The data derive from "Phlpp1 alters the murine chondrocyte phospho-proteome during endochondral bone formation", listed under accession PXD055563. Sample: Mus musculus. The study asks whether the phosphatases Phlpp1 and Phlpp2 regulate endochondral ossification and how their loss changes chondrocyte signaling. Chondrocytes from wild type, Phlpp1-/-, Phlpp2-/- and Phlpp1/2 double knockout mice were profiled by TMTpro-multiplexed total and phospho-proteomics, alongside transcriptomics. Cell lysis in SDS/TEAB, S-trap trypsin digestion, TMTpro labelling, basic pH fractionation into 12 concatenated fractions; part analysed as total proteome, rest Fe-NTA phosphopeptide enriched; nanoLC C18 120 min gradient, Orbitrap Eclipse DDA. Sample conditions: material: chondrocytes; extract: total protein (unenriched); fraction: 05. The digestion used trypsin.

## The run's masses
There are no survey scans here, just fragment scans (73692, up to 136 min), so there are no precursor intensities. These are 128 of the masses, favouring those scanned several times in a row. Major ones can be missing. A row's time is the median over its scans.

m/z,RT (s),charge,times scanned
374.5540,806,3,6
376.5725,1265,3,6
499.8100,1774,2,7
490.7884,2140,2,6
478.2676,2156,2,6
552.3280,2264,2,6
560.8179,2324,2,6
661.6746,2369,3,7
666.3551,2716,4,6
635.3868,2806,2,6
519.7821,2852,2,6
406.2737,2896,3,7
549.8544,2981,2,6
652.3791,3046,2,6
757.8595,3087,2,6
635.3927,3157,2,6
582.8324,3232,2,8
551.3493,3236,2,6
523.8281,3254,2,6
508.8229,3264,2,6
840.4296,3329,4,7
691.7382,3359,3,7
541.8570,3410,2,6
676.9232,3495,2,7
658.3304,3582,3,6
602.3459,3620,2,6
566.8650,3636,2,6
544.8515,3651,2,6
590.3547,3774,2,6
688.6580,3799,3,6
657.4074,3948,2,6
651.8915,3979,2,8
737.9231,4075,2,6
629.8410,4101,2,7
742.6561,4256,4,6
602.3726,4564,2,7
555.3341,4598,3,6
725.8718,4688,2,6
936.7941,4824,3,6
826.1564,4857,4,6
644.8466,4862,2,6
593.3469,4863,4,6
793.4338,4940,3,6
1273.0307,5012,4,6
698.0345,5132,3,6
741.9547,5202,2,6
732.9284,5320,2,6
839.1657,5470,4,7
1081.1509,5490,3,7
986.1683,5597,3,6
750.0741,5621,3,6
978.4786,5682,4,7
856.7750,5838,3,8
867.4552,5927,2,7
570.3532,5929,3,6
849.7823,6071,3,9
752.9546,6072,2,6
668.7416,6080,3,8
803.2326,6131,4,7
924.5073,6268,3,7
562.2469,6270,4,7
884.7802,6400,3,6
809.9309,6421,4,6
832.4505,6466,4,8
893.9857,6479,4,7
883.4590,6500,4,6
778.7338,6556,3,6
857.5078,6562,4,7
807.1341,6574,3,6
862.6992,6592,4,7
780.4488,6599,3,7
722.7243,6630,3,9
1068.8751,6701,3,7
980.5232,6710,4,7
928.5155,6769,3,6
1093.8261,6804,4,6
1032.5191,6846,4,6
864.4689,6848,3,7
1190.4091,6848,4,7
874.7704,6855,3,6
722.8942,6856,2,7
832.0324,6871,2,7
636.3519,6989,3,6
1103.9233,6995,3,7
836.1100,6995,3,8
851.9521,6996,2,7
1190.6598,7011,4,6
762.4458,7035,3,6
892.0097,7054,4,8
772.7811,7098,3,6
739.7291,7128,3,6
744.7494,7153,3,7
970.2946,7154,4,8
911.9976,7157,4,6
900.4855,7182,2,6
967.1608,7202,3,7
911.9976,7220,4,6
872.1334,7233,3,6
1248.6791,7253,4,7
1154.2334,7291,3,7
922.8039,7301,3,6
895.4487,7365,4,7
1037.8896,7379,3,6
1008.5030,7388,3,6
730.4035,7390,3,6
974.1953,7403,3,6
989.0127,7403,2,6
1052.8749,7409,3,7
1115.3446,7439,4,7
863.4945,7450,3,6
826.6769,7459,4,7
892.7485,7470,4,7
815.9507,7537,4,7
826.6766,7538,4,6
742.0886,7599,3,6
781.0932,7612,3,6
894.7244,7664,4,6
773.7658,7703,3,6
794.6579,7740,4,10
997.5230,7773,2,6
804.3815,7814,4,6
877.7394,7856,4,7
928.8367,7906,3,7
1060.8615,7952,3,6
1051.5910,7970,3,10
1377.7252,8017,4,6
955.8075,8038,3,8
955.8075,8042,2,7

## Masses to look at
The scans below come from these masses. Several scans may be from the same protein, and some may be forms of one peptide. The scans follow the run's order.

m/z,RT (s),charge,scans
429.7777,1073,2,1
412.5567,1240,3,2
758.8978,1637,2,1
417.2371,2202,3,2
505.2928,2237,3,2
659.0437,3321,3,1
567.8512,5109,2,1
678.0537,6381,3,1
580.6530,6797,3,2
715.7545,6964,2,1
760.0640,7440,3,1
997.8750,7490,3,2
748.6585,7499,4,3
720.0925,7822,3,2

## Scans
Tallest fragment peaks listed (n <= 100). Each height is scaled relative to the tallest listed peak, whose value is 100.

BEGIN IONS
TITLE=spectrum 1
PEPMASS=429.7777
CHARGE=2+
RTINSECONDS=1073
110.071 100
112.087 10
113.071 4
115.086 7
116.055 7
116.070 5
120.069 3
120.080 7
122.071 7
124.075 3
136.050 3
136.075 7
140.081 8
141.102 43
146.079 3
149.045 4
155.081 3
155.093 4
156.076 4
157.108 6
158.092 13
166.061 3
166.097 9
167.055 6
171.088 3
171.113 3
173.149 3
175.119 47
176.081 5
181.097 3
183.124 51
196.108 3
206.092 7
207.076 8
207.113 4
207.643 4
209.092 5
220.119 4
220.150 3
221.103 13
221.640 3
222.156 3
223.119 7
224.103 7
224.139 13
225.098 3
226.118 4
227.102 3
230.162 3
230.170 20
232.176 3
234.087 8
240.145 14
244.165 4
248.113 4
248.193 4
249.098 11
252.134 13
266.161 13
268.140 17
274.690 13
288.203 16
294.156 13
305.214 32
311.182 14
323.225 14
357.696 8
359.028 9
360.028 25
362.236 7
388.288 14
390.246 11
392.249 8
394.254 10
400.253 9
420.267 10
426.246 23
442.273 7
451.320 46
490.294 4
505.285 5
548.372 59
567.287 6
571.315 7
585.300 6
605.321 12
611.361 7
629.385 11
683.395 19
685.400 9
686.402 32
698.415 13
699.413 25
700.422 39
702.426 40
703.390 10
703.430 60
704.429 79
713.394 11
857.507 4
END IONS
Sequence: none found

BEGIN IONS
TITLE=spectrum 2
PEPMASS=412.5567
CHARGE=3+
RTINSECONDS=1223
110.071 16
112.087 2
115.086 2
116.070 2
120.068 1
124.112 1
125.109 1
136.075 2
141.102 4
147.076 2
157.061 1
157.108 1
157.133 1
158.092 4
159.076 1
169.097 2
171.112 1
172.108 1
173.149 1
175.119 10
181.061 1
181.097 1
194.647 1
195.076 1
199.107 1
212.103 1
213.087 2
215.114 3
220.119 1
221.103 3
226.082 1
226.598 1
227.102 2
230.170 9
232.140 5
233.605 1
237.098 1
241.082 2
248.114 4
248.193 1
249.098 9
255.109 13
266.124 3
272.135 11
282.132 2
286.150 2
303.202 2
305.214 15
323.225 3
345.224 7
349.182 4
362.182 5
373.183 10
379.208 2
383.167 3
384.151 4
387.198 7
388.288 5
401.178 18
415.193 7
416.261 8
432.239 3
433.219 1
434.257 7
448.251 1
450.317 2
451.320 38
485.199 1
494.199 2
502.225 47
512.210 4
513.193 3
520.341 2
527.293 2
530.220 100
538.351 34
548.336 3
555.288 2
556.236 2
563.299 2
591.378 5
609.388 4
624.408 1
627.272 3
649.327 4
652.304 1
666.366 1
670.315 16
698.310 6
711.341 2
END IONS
Sequence: DREEPASK[TMTpro]
Conf.: confident, 99%
Competing matches: none
Explained peaks:
112.087,imm. R-NH3
141.102,internal PA-CO
159.076,internal AS
169.097,internal PA
199.107,internal EP-CO
227.102,internal EP
255.109,b2-NH3
272.135,b2
286.150,internal RE
305.214,whole tag
373.183,a3
383.167,b3-H2O
384.151,b3-NH3
401.178,b3
415.193,internal REE
451.320,y1
502.225,a4
512.210,b4-H2O
513.193,b4-NH3
520.341,y2-H2O
530.220,b4
538.351,y2
591.378,y3-H2O
609.388,y3
627.272,b5
670.315,a6
698.310,b6

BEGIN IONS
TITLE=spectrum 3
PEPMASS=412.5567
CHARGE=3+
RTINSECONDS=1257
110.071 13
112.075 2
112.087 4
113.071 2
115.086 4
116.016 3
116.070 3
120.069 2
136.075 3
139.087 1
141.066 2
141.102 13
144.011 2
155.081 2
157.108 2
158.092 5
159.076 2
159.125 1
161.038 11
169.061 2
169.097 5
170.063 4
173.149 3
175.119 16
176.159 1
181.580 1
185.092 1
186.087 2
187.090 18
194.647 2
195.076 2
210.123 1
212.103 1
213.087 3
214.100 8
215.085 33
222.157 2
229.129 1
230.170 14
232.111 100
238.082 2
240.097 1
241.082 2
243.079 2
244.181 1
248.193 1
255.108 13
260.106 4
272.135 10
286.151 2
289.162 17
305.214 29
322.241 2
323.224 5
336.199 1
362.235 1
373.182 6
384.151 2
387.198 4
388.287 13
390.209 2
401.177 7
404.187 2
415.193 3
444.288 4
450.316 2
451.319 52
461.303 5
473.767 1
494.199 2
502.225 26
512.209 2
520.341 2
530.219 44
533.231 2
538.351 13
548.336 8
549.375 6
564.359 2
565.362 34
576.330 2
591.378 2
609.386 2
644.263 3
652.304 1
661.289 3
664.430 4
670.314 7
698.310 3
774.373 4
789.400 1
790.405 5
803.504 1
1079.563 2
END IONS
The same precursor as scan 2. Shared peaks include scan 2's b2, b3, b4, b6, y1, y2 and y3.
Sequence: DREEPASK[TMTpro]
Conf.: confident, 99%
Competing matches: none
Explained peaks:
112.087,imm. R-NH3
255.108,b2-NH3
272.135,b2
305.214,whole tag
373.182,a3
384.151,b3-NH3
401.177,b3
415.193,internal REE
451.319,y1
502.225,a4
512.209,b4-H2O
520.341,y2-H2O
530.219,b4
538.351,y2
591.378,y3-H2O
609.386,y3
670.314,a6
698.310,b6

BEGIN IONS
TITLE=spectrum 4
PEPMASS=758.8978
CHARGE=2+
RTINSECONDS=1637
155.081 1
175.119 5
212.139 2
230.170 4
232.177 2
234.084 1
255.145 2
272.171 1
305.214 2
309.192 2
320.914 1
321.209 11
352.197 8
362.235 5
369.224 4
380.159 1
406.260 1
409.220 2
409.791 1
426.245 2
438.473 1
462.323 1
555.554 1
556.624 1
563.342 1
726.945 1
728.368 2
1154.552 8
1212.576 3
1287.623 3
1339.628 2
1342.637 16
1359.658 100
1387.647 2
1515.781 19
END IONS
Sequence: no confident match

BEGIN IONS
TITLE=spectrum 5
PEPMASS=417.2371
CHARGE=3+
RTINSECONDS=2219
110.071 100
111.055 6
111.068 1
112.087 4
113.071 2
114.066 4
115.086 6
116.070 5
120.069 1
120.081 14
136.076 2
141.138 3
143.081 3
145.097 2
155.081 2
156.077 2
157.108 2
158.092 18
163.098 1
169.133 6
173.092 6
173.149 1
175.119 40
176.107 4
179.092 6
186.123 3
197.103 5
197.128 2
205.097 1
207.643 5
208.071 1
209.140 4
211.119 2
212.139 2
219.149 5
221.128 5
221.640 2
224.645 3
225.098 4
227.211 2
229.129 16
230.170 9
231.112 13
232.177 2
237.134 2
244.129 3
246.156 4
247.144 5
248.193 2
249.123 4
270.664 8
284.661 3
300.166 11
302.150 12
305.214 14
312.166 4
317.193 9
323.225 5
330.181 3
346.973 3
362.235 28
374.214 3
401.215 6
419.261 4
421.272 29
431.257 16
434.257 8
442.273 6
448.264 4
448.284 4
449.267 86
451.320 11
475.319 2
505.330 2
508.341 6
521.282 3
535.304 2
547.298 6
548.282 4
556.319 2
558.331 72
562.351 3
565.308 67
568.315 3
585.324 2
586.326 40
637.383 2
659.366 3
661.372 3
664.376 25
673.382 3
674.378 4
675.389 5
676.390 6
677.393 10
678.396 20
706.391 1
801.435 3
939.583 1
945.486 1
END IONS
Sequence: [TMTpro]-GSHVFTAAR
Conf.: confident, 99%
Competing matches: none
Explained peaks:
110.071,imm. H
112.087,imm. R-NH3
115.086,internal AA-CO
120.081,imm. F
143.081,internal AA
145.097,internal TA-CO
155.081,internal TA-H2O
157.108,y1-H2O
158.092,y1-NH3
173.092,internal TA
175.119,y1
197.103,internal SH-CO
209.140,internal HV-CO
219.149,internal VF-CO
221.128,internal FT-CO
225.098,internal SH
229.129,y2-NH3
231.112,internal FT-H2O
237.134,internal HV
244.129,internal TAA
246.156,y2
247.144,internal VF
249.123,internal FT
284.661,b3-H2O^2+
300.166,y3-NH3
305.214,whole tag
317.193,y3
362.235,b1
421.272,a2
431.257,b2-H2O
449.267,b2
547.298,y5-H2O
548.282,y5-NH3
558.331,a3
565.308,y5
568.315,b3-H2O
586.326,b3
664.376,y6
801.435,y7

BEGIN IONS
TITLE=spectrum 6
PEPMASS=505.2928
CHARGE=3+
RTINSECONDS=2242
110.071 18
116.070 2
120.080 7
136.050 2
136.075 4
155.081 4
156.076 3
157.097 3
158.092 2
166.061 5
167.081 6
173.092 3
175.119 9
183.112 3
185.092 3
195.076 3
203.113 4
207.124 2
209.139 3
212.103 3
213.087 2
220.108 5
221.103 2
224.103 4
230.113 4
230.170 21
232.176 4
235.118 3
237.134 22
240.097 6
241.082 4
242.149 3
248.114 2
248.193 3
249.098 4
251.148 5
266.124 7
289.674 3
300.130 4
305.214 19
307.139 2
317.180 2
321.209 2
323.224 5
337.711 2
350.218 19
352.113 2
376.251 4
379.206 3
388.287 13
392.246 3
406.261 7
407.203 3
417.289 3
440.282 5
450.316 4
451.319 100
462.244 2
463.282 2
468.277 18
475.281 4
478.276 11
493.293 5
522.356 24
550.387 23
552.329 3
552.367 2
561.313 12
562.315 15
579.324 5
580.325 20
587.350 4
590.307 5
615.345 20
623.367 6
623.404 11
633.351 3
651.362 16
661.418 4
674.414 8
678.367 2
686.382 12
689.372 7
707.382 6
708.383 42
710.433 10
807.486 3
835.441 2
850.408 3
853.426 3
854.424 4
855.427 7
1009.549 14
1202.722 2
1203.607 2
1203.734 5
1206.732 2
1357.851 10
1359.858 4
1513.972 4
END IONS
Sequence: VHLQTQQEVK[TMTpro]
Conf.: confident, 99%
Competing matches: none
Explained peaks:
110.071,imm. H
209.139,a2
237.134,b2
305.214,whole tag
350.218,b3
379.206,internal HLQ
451.319,y1
468.277,y5^2+
478.276,b4
550.387,y2
561.313,b5-H2O
579.324,b5
661.418,y3-H2O
689.372,b6-H2O
707.382,b6
807.486,y4
835.441,b7

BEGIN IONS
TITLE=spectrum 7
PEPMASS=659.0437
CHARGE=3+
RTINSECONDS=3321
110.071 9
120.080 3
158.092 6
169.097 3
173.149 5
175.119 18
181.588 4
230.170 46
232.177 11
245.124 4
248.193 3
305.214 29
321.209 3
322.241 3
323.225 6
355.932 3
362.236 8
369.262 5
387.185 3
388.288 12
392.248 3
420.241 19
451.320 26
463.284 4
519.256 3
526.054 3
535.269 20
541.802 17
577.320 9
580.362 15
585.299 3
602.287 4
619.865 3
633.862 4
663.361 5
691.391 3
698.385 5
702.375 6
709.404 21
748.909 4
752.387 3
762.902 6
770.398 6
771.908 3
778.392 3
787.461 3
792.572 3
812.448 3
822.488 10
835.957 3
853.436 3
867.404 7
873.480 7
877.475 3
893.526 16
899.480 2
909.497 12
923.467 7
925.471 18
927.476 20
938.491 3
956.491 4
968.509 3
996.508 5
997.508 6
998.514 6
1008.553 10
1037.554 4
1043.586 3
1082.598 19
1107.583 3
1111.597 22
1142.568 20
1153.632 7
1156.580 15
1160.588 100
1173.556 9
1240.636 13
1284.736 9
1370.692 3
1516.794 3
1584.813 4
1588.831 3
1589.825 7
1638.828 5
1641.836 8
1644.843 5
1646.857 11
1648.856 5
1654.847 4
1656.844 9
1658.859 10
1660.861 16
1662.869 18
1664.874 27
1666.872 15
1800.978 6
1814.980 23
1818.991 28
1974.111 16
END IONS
Sequence: [TMTpro]-DDK[TMTpro]DAIEEK[TMTpro]
Conf.: confident, 99%
Competing matches: none
Explained peaks:
305.214,whole tag
392.248,a1
420.241,b1
451.320,y1
535.269,b2
541.802,b4^2+
577.320,b5^2+
580.362,y2
633.862,b6^2+
663.361,internal DK[TMTpro]D
691.391,y3-H2O
698.385,b7^2+
709.404,y3
762.902,b8^2+
822.488,y4
893.526,y5
1008.553,y6
1082.598,b4
1153.632,b5

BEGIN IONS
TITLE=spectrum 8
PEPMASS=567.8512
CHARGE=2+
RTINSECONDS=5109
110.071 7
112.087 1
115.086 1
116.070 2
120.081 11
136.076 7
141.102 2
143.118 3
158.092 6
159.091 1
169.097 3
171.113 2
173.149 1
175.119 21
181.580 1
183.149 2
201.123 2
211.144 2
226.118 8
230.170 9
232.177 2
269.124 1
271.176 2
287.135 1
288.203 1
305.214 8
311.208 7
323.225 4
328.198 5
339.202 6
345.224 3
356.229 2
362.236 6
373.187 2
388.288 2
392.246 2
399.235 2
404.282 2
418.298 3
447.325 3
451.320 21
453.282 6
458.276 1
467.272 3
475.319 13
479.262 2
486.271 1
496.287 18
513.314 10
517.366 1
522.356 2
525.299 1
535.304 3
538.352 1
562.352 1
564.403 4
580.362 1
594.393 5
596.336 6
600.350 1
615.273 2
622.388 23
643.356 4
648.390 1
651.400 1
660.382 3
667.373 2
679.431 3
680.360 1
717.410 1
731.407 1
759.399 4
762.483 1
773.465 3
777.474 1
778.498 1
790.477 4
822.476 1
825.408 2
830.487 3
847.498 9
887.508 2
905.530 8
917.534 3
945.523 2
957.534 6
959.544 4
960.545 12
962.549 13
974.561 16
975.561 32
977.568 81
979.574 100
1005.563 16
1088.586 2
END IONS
Sequence: [TMTpro]-GLFPAGIR
Conf.: confident, 99%
Competing matches: none
Explained peaks:
112.087,imm. R-NH3
120.081,imm. F
158.092,y1-NH3
175.119,y1
226.118,internal PAG
271.176,y2-NH3
288.203,y2
305.214,whole tag
328.198,y3-NH3
339.202,internal PAGI
345.224,y3
362.236,b1
373.187,internal FPAG
399.235,y4-NH3
447.325,a2
475.319,b2
496.287,y5-NH3
513.314,y5
594.393,a3
622.388,b3
643.356,y6-NH3
660.382,y6
762.483,a5
773.465,y7
790.477,b5
847.498,b6

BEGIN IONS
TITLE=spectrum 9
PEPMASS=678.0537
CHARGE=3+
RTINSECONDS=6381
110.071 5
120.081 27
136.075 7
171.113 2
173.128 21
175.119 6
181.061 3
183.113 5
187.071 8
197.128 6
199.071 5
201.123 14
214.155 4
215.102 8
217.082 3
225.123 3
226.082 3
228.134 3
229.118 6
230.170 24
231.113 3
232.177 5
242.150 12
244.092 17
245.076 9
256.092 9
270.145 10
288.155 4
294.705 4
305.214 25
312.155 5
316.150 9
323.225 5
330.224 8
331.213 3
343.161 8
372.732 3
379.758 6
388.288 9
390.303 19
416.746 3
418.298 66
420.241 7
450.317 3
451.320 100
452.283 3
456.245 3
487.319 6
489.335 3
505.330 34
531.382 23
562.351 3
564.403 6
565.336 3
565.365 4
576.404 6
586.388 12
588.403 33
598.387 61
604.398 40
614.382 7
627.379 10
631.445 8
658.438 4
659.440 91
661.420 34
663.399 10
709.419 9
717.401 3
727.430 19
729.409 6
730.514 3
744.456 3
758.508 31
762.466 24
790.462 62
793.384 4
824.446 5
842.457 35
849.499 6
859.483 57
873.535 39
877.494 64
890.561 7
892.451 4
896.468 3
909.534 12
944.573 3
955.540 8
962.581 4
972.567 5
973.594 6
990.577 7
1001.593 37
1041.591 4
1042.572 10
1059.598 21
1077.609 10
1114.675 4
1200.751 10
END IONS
Sequence: [TMTpro]-LSVGESISLDEFK[TMTpro]
Conf.: confident, 99%
Competing matches: none
Explained peaks:
120.081,imm. F
173.128,internal SI-CO
183.113,internal SI-H2O
187.071,internal GE
199.071,internal ES-H2O
201.123,internal SI
217.082,internal ES
229.118,internal LD
245.076,internal DE
270.145,internal SIS-H2O
288.155,internal SIS
305.214,whole tag
316.150,internal SLD
390.303,a1
418.298,b1
451.320,y1
487.319,b2-H2O
505.330,b2
576.404,a3
586.388,b3-H2O
598.387,y2
604.398,b3
661.420,b4
709.419,y3-H2O
727.430,y3
762.466,a5
790.462,b5
824.446,y4-H2O
842.457,y4
849.499,a6
859.483,b6-H2O
877.494,b6
955.540,y5
962.581,a7
972.567,b7-H2O
990.577,b7
1042.572,y6
1059.598,b8-H2O
1077.609,b8

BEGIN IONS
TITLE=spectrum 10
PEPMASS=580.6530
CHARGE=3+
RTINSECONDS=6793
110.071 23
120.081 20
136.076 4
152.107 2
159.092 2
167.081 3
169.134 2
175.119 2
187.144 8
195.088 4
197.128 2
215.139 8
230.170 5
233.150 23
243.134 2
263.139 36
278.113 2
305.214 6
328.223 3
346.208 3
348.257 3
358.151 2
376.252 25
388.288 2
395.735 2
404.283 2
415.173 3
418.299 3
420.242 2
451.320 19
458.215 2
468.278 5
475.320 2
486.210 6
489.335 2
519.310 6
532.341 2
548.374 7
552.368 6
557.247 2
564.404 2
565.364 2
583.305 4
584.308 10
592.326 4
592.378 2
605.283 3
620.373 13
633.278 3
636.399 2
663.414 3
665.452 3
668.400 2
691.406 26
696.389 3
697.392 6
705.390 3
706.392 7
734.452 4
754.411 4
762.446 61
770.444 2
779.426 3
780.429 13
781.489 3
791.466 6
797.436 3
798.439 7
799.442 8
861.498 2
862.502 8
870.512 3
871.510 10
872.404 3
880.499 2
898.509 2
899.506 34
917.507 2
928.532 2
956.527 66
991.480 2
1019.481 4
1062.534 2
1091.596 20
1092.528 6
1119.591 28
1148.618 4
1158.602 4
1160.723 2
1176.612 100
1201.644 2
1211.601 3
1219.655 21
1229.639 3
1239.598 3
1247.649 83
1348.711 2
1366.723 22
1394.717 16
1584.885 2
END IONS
Sequence: [TMTpro]-APFAAHGYGAFLTL
Conf.: confident, 99%
Competing matches: none
Explained peaks:
110.071,imm. H
120.081,imm. F
136.076,imm. Y
195.088,internal HG
215.139,y2-H2O
233.150,y2
278.113,internal GYG
305.214,whole tag
328.223,y3-H2O
348.257,a1
358.151,internal HGY
376.252,b1
415.173,internal HGYG
592.378,a3
620.373,b3
663.414,a4
691.406,b4
734.452,a5
754.411,b12^2+
762.446,b5
871.510,a6
899.506,b6
928.532,a7
956.527,b7
1091.596,a8
1119.591,b8
1148.618,a9
1158.602,b9-H2O
1176.612,b9
1219.655,a10
1229.639,b10-H2O
1247.649,b10
1366.723,a11
1394.717,b11

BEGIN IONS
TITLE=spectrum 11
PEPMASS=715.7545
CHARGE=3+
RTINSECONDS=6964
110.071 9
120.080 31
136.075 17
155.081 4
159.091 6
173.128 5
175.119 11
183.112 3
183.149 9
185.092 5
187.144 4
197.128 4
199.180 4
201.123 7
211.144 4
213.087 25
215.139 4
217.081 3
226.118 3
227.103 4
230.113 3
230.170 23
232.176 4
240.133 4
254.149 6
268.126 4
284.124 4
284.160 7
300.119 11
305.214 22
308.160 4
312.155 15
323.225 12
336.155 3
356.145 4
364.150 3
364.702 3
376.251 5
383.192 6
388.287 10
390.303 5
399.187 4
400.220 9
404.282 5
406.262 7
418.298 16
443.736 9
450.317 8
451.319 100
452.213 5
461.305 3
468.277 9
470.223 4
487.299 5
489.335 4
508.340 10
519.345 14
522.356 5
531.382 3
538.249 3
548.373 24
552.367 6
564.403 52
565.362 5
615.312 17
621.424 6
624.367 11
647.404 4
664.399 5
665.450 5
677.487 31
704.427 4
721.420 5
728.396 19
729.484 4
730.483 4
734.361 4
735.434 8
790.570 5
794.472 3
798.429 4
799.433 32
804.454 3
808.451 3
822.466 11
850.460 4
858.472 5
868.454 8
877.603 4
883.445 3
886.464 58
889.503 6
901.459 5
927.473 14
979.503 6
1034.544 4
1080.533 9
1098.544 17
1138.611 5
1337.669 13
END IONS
Sequence: [TMTpro]-YM[Oxidation]LASPDVASILLK[TMTpro]
Conf.: confident, 99%
Competing matches: none
Explained peaks:
136.075,imm. Y
300.119,internal SPD
305.214,whole tag
312.155,internal PDV
383.192,internal PDVA
399.187,internal SPDV
451.319,y1
468.277,b1
470.223,internal PDVAS
564.403,y2
615.312,b2
664.399,b3-CH4SO
677.487,y3
728.396,b3
735.434,b4-CH4SO
790.570,y4
799.433,b4
822.466,b5-CH4SO
858.472,a5
868.454,b5-H2O
877.603,y5
886.464,b5
1034.544,b7-CH4SO
1080.533,b7-H2O
1098.544,b7
1337.669,b10-H2O

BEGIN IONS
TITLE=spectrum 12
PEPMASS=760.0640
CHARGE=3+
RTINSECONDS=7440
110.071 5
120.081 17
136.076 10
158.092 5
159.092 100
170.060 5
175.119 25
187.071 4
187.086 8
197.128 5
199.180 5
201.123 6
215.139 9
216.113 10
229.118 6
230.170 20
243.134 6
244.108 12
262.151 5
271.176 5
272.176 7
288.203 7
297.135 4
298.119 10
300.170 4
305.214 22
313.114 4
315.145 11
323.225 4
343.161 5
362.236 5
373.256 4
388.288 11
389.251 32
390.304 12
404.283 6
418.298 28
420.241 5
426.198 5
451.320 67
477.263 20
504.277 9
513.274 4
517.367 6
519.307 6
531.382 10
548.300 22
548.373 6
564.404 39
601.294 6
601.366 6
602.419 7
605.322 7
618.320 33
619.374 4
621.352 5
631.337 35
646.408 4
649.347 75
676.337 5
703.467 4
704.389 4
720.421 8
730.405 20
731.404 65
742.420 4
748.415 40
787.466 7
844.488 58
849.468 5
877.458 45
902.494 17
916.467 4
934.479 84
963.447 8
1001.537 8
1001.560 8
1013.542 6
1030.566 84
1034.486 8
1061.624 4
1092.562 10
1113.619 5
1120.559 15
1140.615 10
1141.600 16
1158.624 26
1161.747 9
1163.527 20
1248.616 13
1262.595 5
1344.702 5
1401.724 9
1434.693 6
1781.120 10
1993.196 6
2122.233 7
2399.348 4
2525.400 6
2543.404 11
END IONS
Sequence: [TMTpro]-GDATVEGWQWLINDTLR
Conf.: confident, 99%
Competing matches: none
Explained peaks:
158.092,y1-NH3
159.092,imm. W
175.119,y1
187.071,internal DA
197.128,internal TL-H2O
201.123,internal TV
215.139,internal TL
216.113,internal GW-CO
229.118,internal VE
244.108,internal GW
271.176,y2-NH3
272.176,internal WL-CO
288.203,y2
300.170,internal WL
305.214,whole tag
315.145,internal WQ
343.161,internal IND
362.236,b1
389.251,y3
477.263,b2
504.277,y4
548.300,b3
601.294,y5-NH3
618.320,y5
621.352,a4
631.337,b4-H2O
649.347,b4
720.421,a5
730.405,b5-H2O
731.404,y6
748.415,b5
844.488,y7
849.468,a6
877.458,b6
916.467,b7-H2O
934.479,b7
1013.542,y8-NH3
1030.566,y8
1092.562,a8
1120.559,b8
1140.615,y9-H2O
1141.600,y9-NH3
1158.624,y9
1248.616,b9
1344.702,y10
1401.724,y11
1434.693,b10

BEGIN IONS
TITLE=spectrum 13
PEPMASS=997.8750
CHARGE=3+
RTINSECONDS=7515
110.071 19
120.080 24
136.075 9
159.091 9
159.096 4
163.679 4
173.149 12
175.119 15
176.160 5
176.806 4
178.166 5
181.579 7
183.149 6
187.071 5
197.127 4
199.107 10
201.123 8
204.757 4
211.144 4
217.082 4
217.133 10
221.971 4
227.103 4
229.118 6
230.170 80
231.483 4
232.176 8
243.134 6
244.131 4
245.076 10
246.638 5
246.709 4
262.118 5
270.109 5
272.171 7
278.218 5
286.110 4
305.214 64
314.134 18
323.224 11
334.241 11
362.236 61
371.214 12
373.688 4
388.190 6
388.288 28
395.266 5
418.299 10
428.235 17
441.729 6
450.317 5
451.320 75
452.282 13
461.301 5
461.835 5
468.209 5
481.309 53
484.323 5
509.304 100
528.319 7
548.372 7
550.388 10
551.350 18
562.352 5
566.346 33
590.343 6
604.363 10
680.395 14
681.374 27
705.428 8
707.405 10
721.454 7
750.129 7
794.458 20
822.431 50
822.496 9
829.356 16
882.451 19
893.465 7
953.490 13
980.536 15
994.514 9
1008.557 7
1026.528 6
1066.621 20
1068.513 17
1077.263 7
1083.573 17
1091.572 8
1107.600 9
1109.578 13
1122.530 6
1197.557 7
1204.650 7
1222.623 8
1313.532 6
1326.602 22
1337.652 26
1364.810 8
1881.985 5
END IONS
Sequence: [TMTpro]-GFPTDATLDDIK[TMTpro]EWLDDK[TMTpro]
Conf.: confident, 99%
Competing matches: none
Explained peaks:
120.080,imm. F
159.091,imm. W
187.071,internal DA
199.107,internal PT
201.123,internal LD-CO
217.082,internal TD
229.118,internal LD
305.214,whole tag
314.134,internal PTD
334.241,a1
362.236,b1
451.320,y1
481.309,a2
509.304,b2
562.352,internal K[TMTpro]E
566.346,y2
681.374,y3
707.405,b4
794.458,y4
822.431,b5
893.465,b6
980.536,y5
994.514,b7
1091.572,y6-H2O
1107.600,b8
1109.578,y6
1222.623,b9
1337.652,b10

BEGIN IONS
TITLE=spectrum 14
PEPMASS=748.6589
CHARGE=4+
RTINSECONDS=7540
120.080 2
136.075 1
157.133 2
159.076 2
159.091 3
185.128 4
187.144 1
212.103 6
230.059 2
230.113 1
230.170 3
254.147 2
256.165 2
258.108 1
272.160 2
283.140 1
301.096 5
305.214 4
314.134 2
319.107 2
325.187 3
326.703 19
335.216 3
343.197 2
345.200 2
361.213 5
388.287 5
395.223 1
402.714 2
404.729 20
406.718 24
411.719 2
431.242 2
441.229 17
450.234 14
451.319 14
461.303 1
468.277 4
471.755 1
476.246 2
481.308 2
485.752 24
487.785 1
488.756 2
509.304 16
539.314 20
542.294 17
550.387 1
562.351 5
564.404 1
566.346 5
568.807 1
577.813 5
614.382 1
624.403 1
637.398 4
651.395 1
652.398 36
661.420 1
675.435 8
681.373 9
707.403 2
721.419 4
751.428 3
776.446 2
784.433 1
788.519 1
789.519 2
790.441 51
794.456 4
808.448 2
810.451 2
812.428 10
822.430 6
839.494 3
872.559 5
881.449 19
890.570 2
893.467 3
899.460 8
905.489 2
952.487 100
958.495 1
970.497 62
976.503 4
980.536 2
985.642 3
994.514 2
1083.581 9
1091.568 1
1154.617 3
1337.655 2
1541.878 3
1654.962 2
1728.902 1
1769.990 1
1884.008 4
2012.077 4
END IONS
Same neutral mass as scan 13, at another charge and at about the same time. Recurring here: scan 13's b6, b7, b10, y1, y2, y3, y4 and y5.
Sequence: [TMTpro]-GFPTDATLDDIK[TMTpro]EWLDDK[TMTpro]
Conf.: fairly confident, 90%
Competing matches: none
Explained peaks:
120.080,imm. F
159.091,imm. W
305.214,whole tag
451.319,y1
481.308,a2
509.304,b2
566.346,y2
681.373,y3
707.403,b4
776.446,y4-H2O
794.456,y4
822.430,b5
893.467,b6
976.503,b7-H2O
980.536,y5
994.514,b7
1091.568,y6-H2O
1337.655,b10
1541.878,y7
1654.962,y8
1769.990,y9
2012.077,b13

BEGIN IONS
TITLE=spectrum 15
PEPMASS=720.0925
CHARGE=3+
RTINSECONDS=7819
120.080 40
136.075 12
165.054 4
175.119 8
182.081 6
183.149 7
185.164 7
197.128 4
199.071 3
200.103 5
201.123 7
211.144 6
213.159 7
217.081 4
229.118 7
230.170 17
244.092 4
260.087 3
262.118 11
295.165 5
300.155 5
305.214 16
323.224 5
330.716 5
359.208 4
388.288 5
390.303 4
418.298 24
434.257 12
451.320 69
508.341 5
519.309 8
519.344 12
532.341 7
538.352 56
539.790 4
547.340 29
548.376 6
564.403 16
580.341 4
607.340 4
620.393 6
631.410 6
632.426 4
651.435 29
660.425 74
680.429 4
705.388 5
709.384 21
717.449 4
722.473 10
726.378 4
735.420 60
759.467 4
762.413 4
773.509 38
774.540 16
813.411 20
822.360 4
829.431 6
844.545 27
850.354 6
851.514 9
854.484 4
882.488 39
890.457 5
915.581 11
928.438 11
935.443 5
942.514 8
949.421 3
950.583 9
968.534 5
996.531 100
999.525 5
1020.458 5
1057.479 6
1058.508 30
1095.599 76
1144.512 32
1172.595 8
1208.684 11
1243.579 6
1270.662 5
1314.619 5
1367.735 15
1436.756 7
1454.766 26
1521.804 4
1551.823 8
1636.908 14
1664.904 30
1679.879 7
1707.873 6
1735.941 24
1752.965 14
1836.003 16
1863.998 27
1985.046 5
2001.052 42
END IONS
Sequence: [TMTpro]-LTTDFNVIVQ[Deamidated]ALSK[TMTpro]
Conf.: confident, 99%
Competing matches: none
Explained peaks:
120.080,imm. F
300.155,internal VQ[Deamidated]A
305.214,whole tag
390.303,a1
418.298,b1
451.320,y1
519.344,b2
532.341,y7^2+
538.352,y2
620.393,b3
651.435,y3
722.473,y4
735.420,b4
851.514,y5
882.488,b5
950.583,y6
968.534,a6
996.531,b6
1095.599,b7
1208.684,b8

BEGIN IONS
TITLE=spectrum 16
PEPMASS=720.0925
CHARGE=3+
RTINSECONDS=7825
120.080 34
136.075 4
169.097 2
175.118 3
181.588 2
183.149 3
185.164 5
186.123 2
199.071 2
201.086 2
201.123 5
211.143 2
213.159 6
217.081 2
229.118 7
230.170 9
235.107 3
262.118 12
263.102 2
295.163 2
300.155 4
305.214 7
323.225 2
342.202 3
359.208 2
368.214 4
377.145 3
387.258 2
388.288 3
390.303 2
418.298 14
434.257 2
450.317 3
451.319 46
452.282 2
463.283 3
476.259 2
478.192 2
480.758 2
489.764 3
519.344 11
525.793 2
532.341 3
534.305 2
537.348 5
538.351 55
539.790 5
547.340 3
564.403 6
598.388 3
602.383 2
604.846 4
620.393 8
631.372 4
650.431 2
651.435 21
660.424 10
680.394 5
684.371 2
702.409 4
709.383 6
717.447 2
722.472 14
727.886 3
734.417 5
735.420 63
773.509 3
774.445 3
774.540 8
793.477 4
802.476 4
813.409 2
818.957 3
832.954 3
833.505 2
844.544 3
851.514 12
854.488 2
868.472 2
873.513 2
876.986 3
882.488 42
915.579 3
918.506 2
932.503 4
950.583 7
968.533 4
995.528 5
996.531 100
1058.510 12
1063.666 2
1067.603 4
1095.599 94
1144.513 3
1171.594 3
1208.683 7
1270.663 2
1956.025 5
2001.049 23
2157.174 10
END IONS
Same precursor as scan 15 and at about the same time. The peaks in common include scan 15's b8, y1, y2, y3, y4, y5, y6 and y7^2+.
Sequence: [TMTpro]-LTTDFNVIVQ[Deamidated]ALSK[TMTpro]
Conf.: confident, 99%
Competing matches: none
Explained peaks:
120.080,imm. F
185.164,internal VI-CO
199.071,internal TD-H2O
201.086,internal Q[Deamidated]A
201.123,internal LS
213.159,internal VI
217.081,internal TD
229.118,internal VQ[Deamidated]
235.107,internal DF-CO
262.118,internal FN
263.102,internal DF
300.155,internal VQ[Deamidated]A
305.214,whole tag
342.202,internal IVQ[Deamidated]
377.145,internal DFN
390.303,a1
418.298,b1
451.319,y1
478.192,internal TDFN
519.344,b2
532.341,y7^2+
538.351,y2
602.383,b3-H2O
620.393,b3
651.435,y3
722.472,y4
735.420,b4
833.505,y5-H2O
851.514,y5
854.488,a5
882.488,b5
950.583,y6
968.533,a6
996.531,b6
1063.666,y7
1067.603,a7
1095.599,b7
1208.683,b8

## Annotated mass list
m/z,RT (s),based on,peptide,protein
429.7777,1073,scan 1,unknown,-
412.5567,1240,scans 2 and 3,DREEPASK[TMTpro],Ssb
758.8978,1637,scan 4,unknown,-
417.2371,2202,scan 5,[TMTpro]-GSHVFTAAR,Ssb
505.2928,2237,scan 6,VHLQTQQEVK[TMTpro],Slc25a10
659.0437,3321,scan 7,[TMTpro]-DDK[TMTpro]DAIEEK[TMTpro],Lonp1
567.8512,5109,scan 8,[TMTpro]-GLFPAGIR,Slc25a10
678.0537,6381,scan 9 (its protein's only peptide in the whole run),[TMTpro]-LSVGESISLDEFK[TMTpro],Micu2 (rests on one peptide)
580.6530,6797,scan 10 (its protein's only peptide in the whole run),[TMTpro]-APFAAHGYGAFLTL,Psmb2 (rests on one peptide)
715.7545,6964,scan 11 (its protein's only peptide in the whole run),[TMTpro]-YM[Oxidation]LASPDVASILLK[TMTpro],Slc5a3 (rests on one peptide)
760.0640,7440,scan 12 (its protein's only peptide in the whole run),[TMTpro]-GDATVEGWQWLINDTLR,Tbcd (rests on one peptide)
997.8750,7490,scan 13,[TMTpro]-GFPTDATLDDIK[TMTpro]EWLDDK[TMTpro],Ssb
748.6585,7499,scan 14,[TMTpro]-GFPTDATLDDIK[TMTpro]EWLDDK[TMTpro],Ssb
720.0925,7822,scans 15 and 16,[TMTpro]-LTTDFNVIVQ[Deamidated]ALSK[TMTpro],Ssb

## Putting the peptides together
- Scans 2, 3, 5, 13, 14, 15 and 16: 4 peptides of Lupus La protein homolog (Ssb, P32067). These scans cover residues 61-74, 117-134, 341-349 and 397-404 of its 415 residues.
- Scans 6 and 8: 2 peptides of Mitochondrial dicarboxylate carrier (Slc25a10, Q9QZD8). These scans cover residues 31-40 and 254-261 of its 287 residues.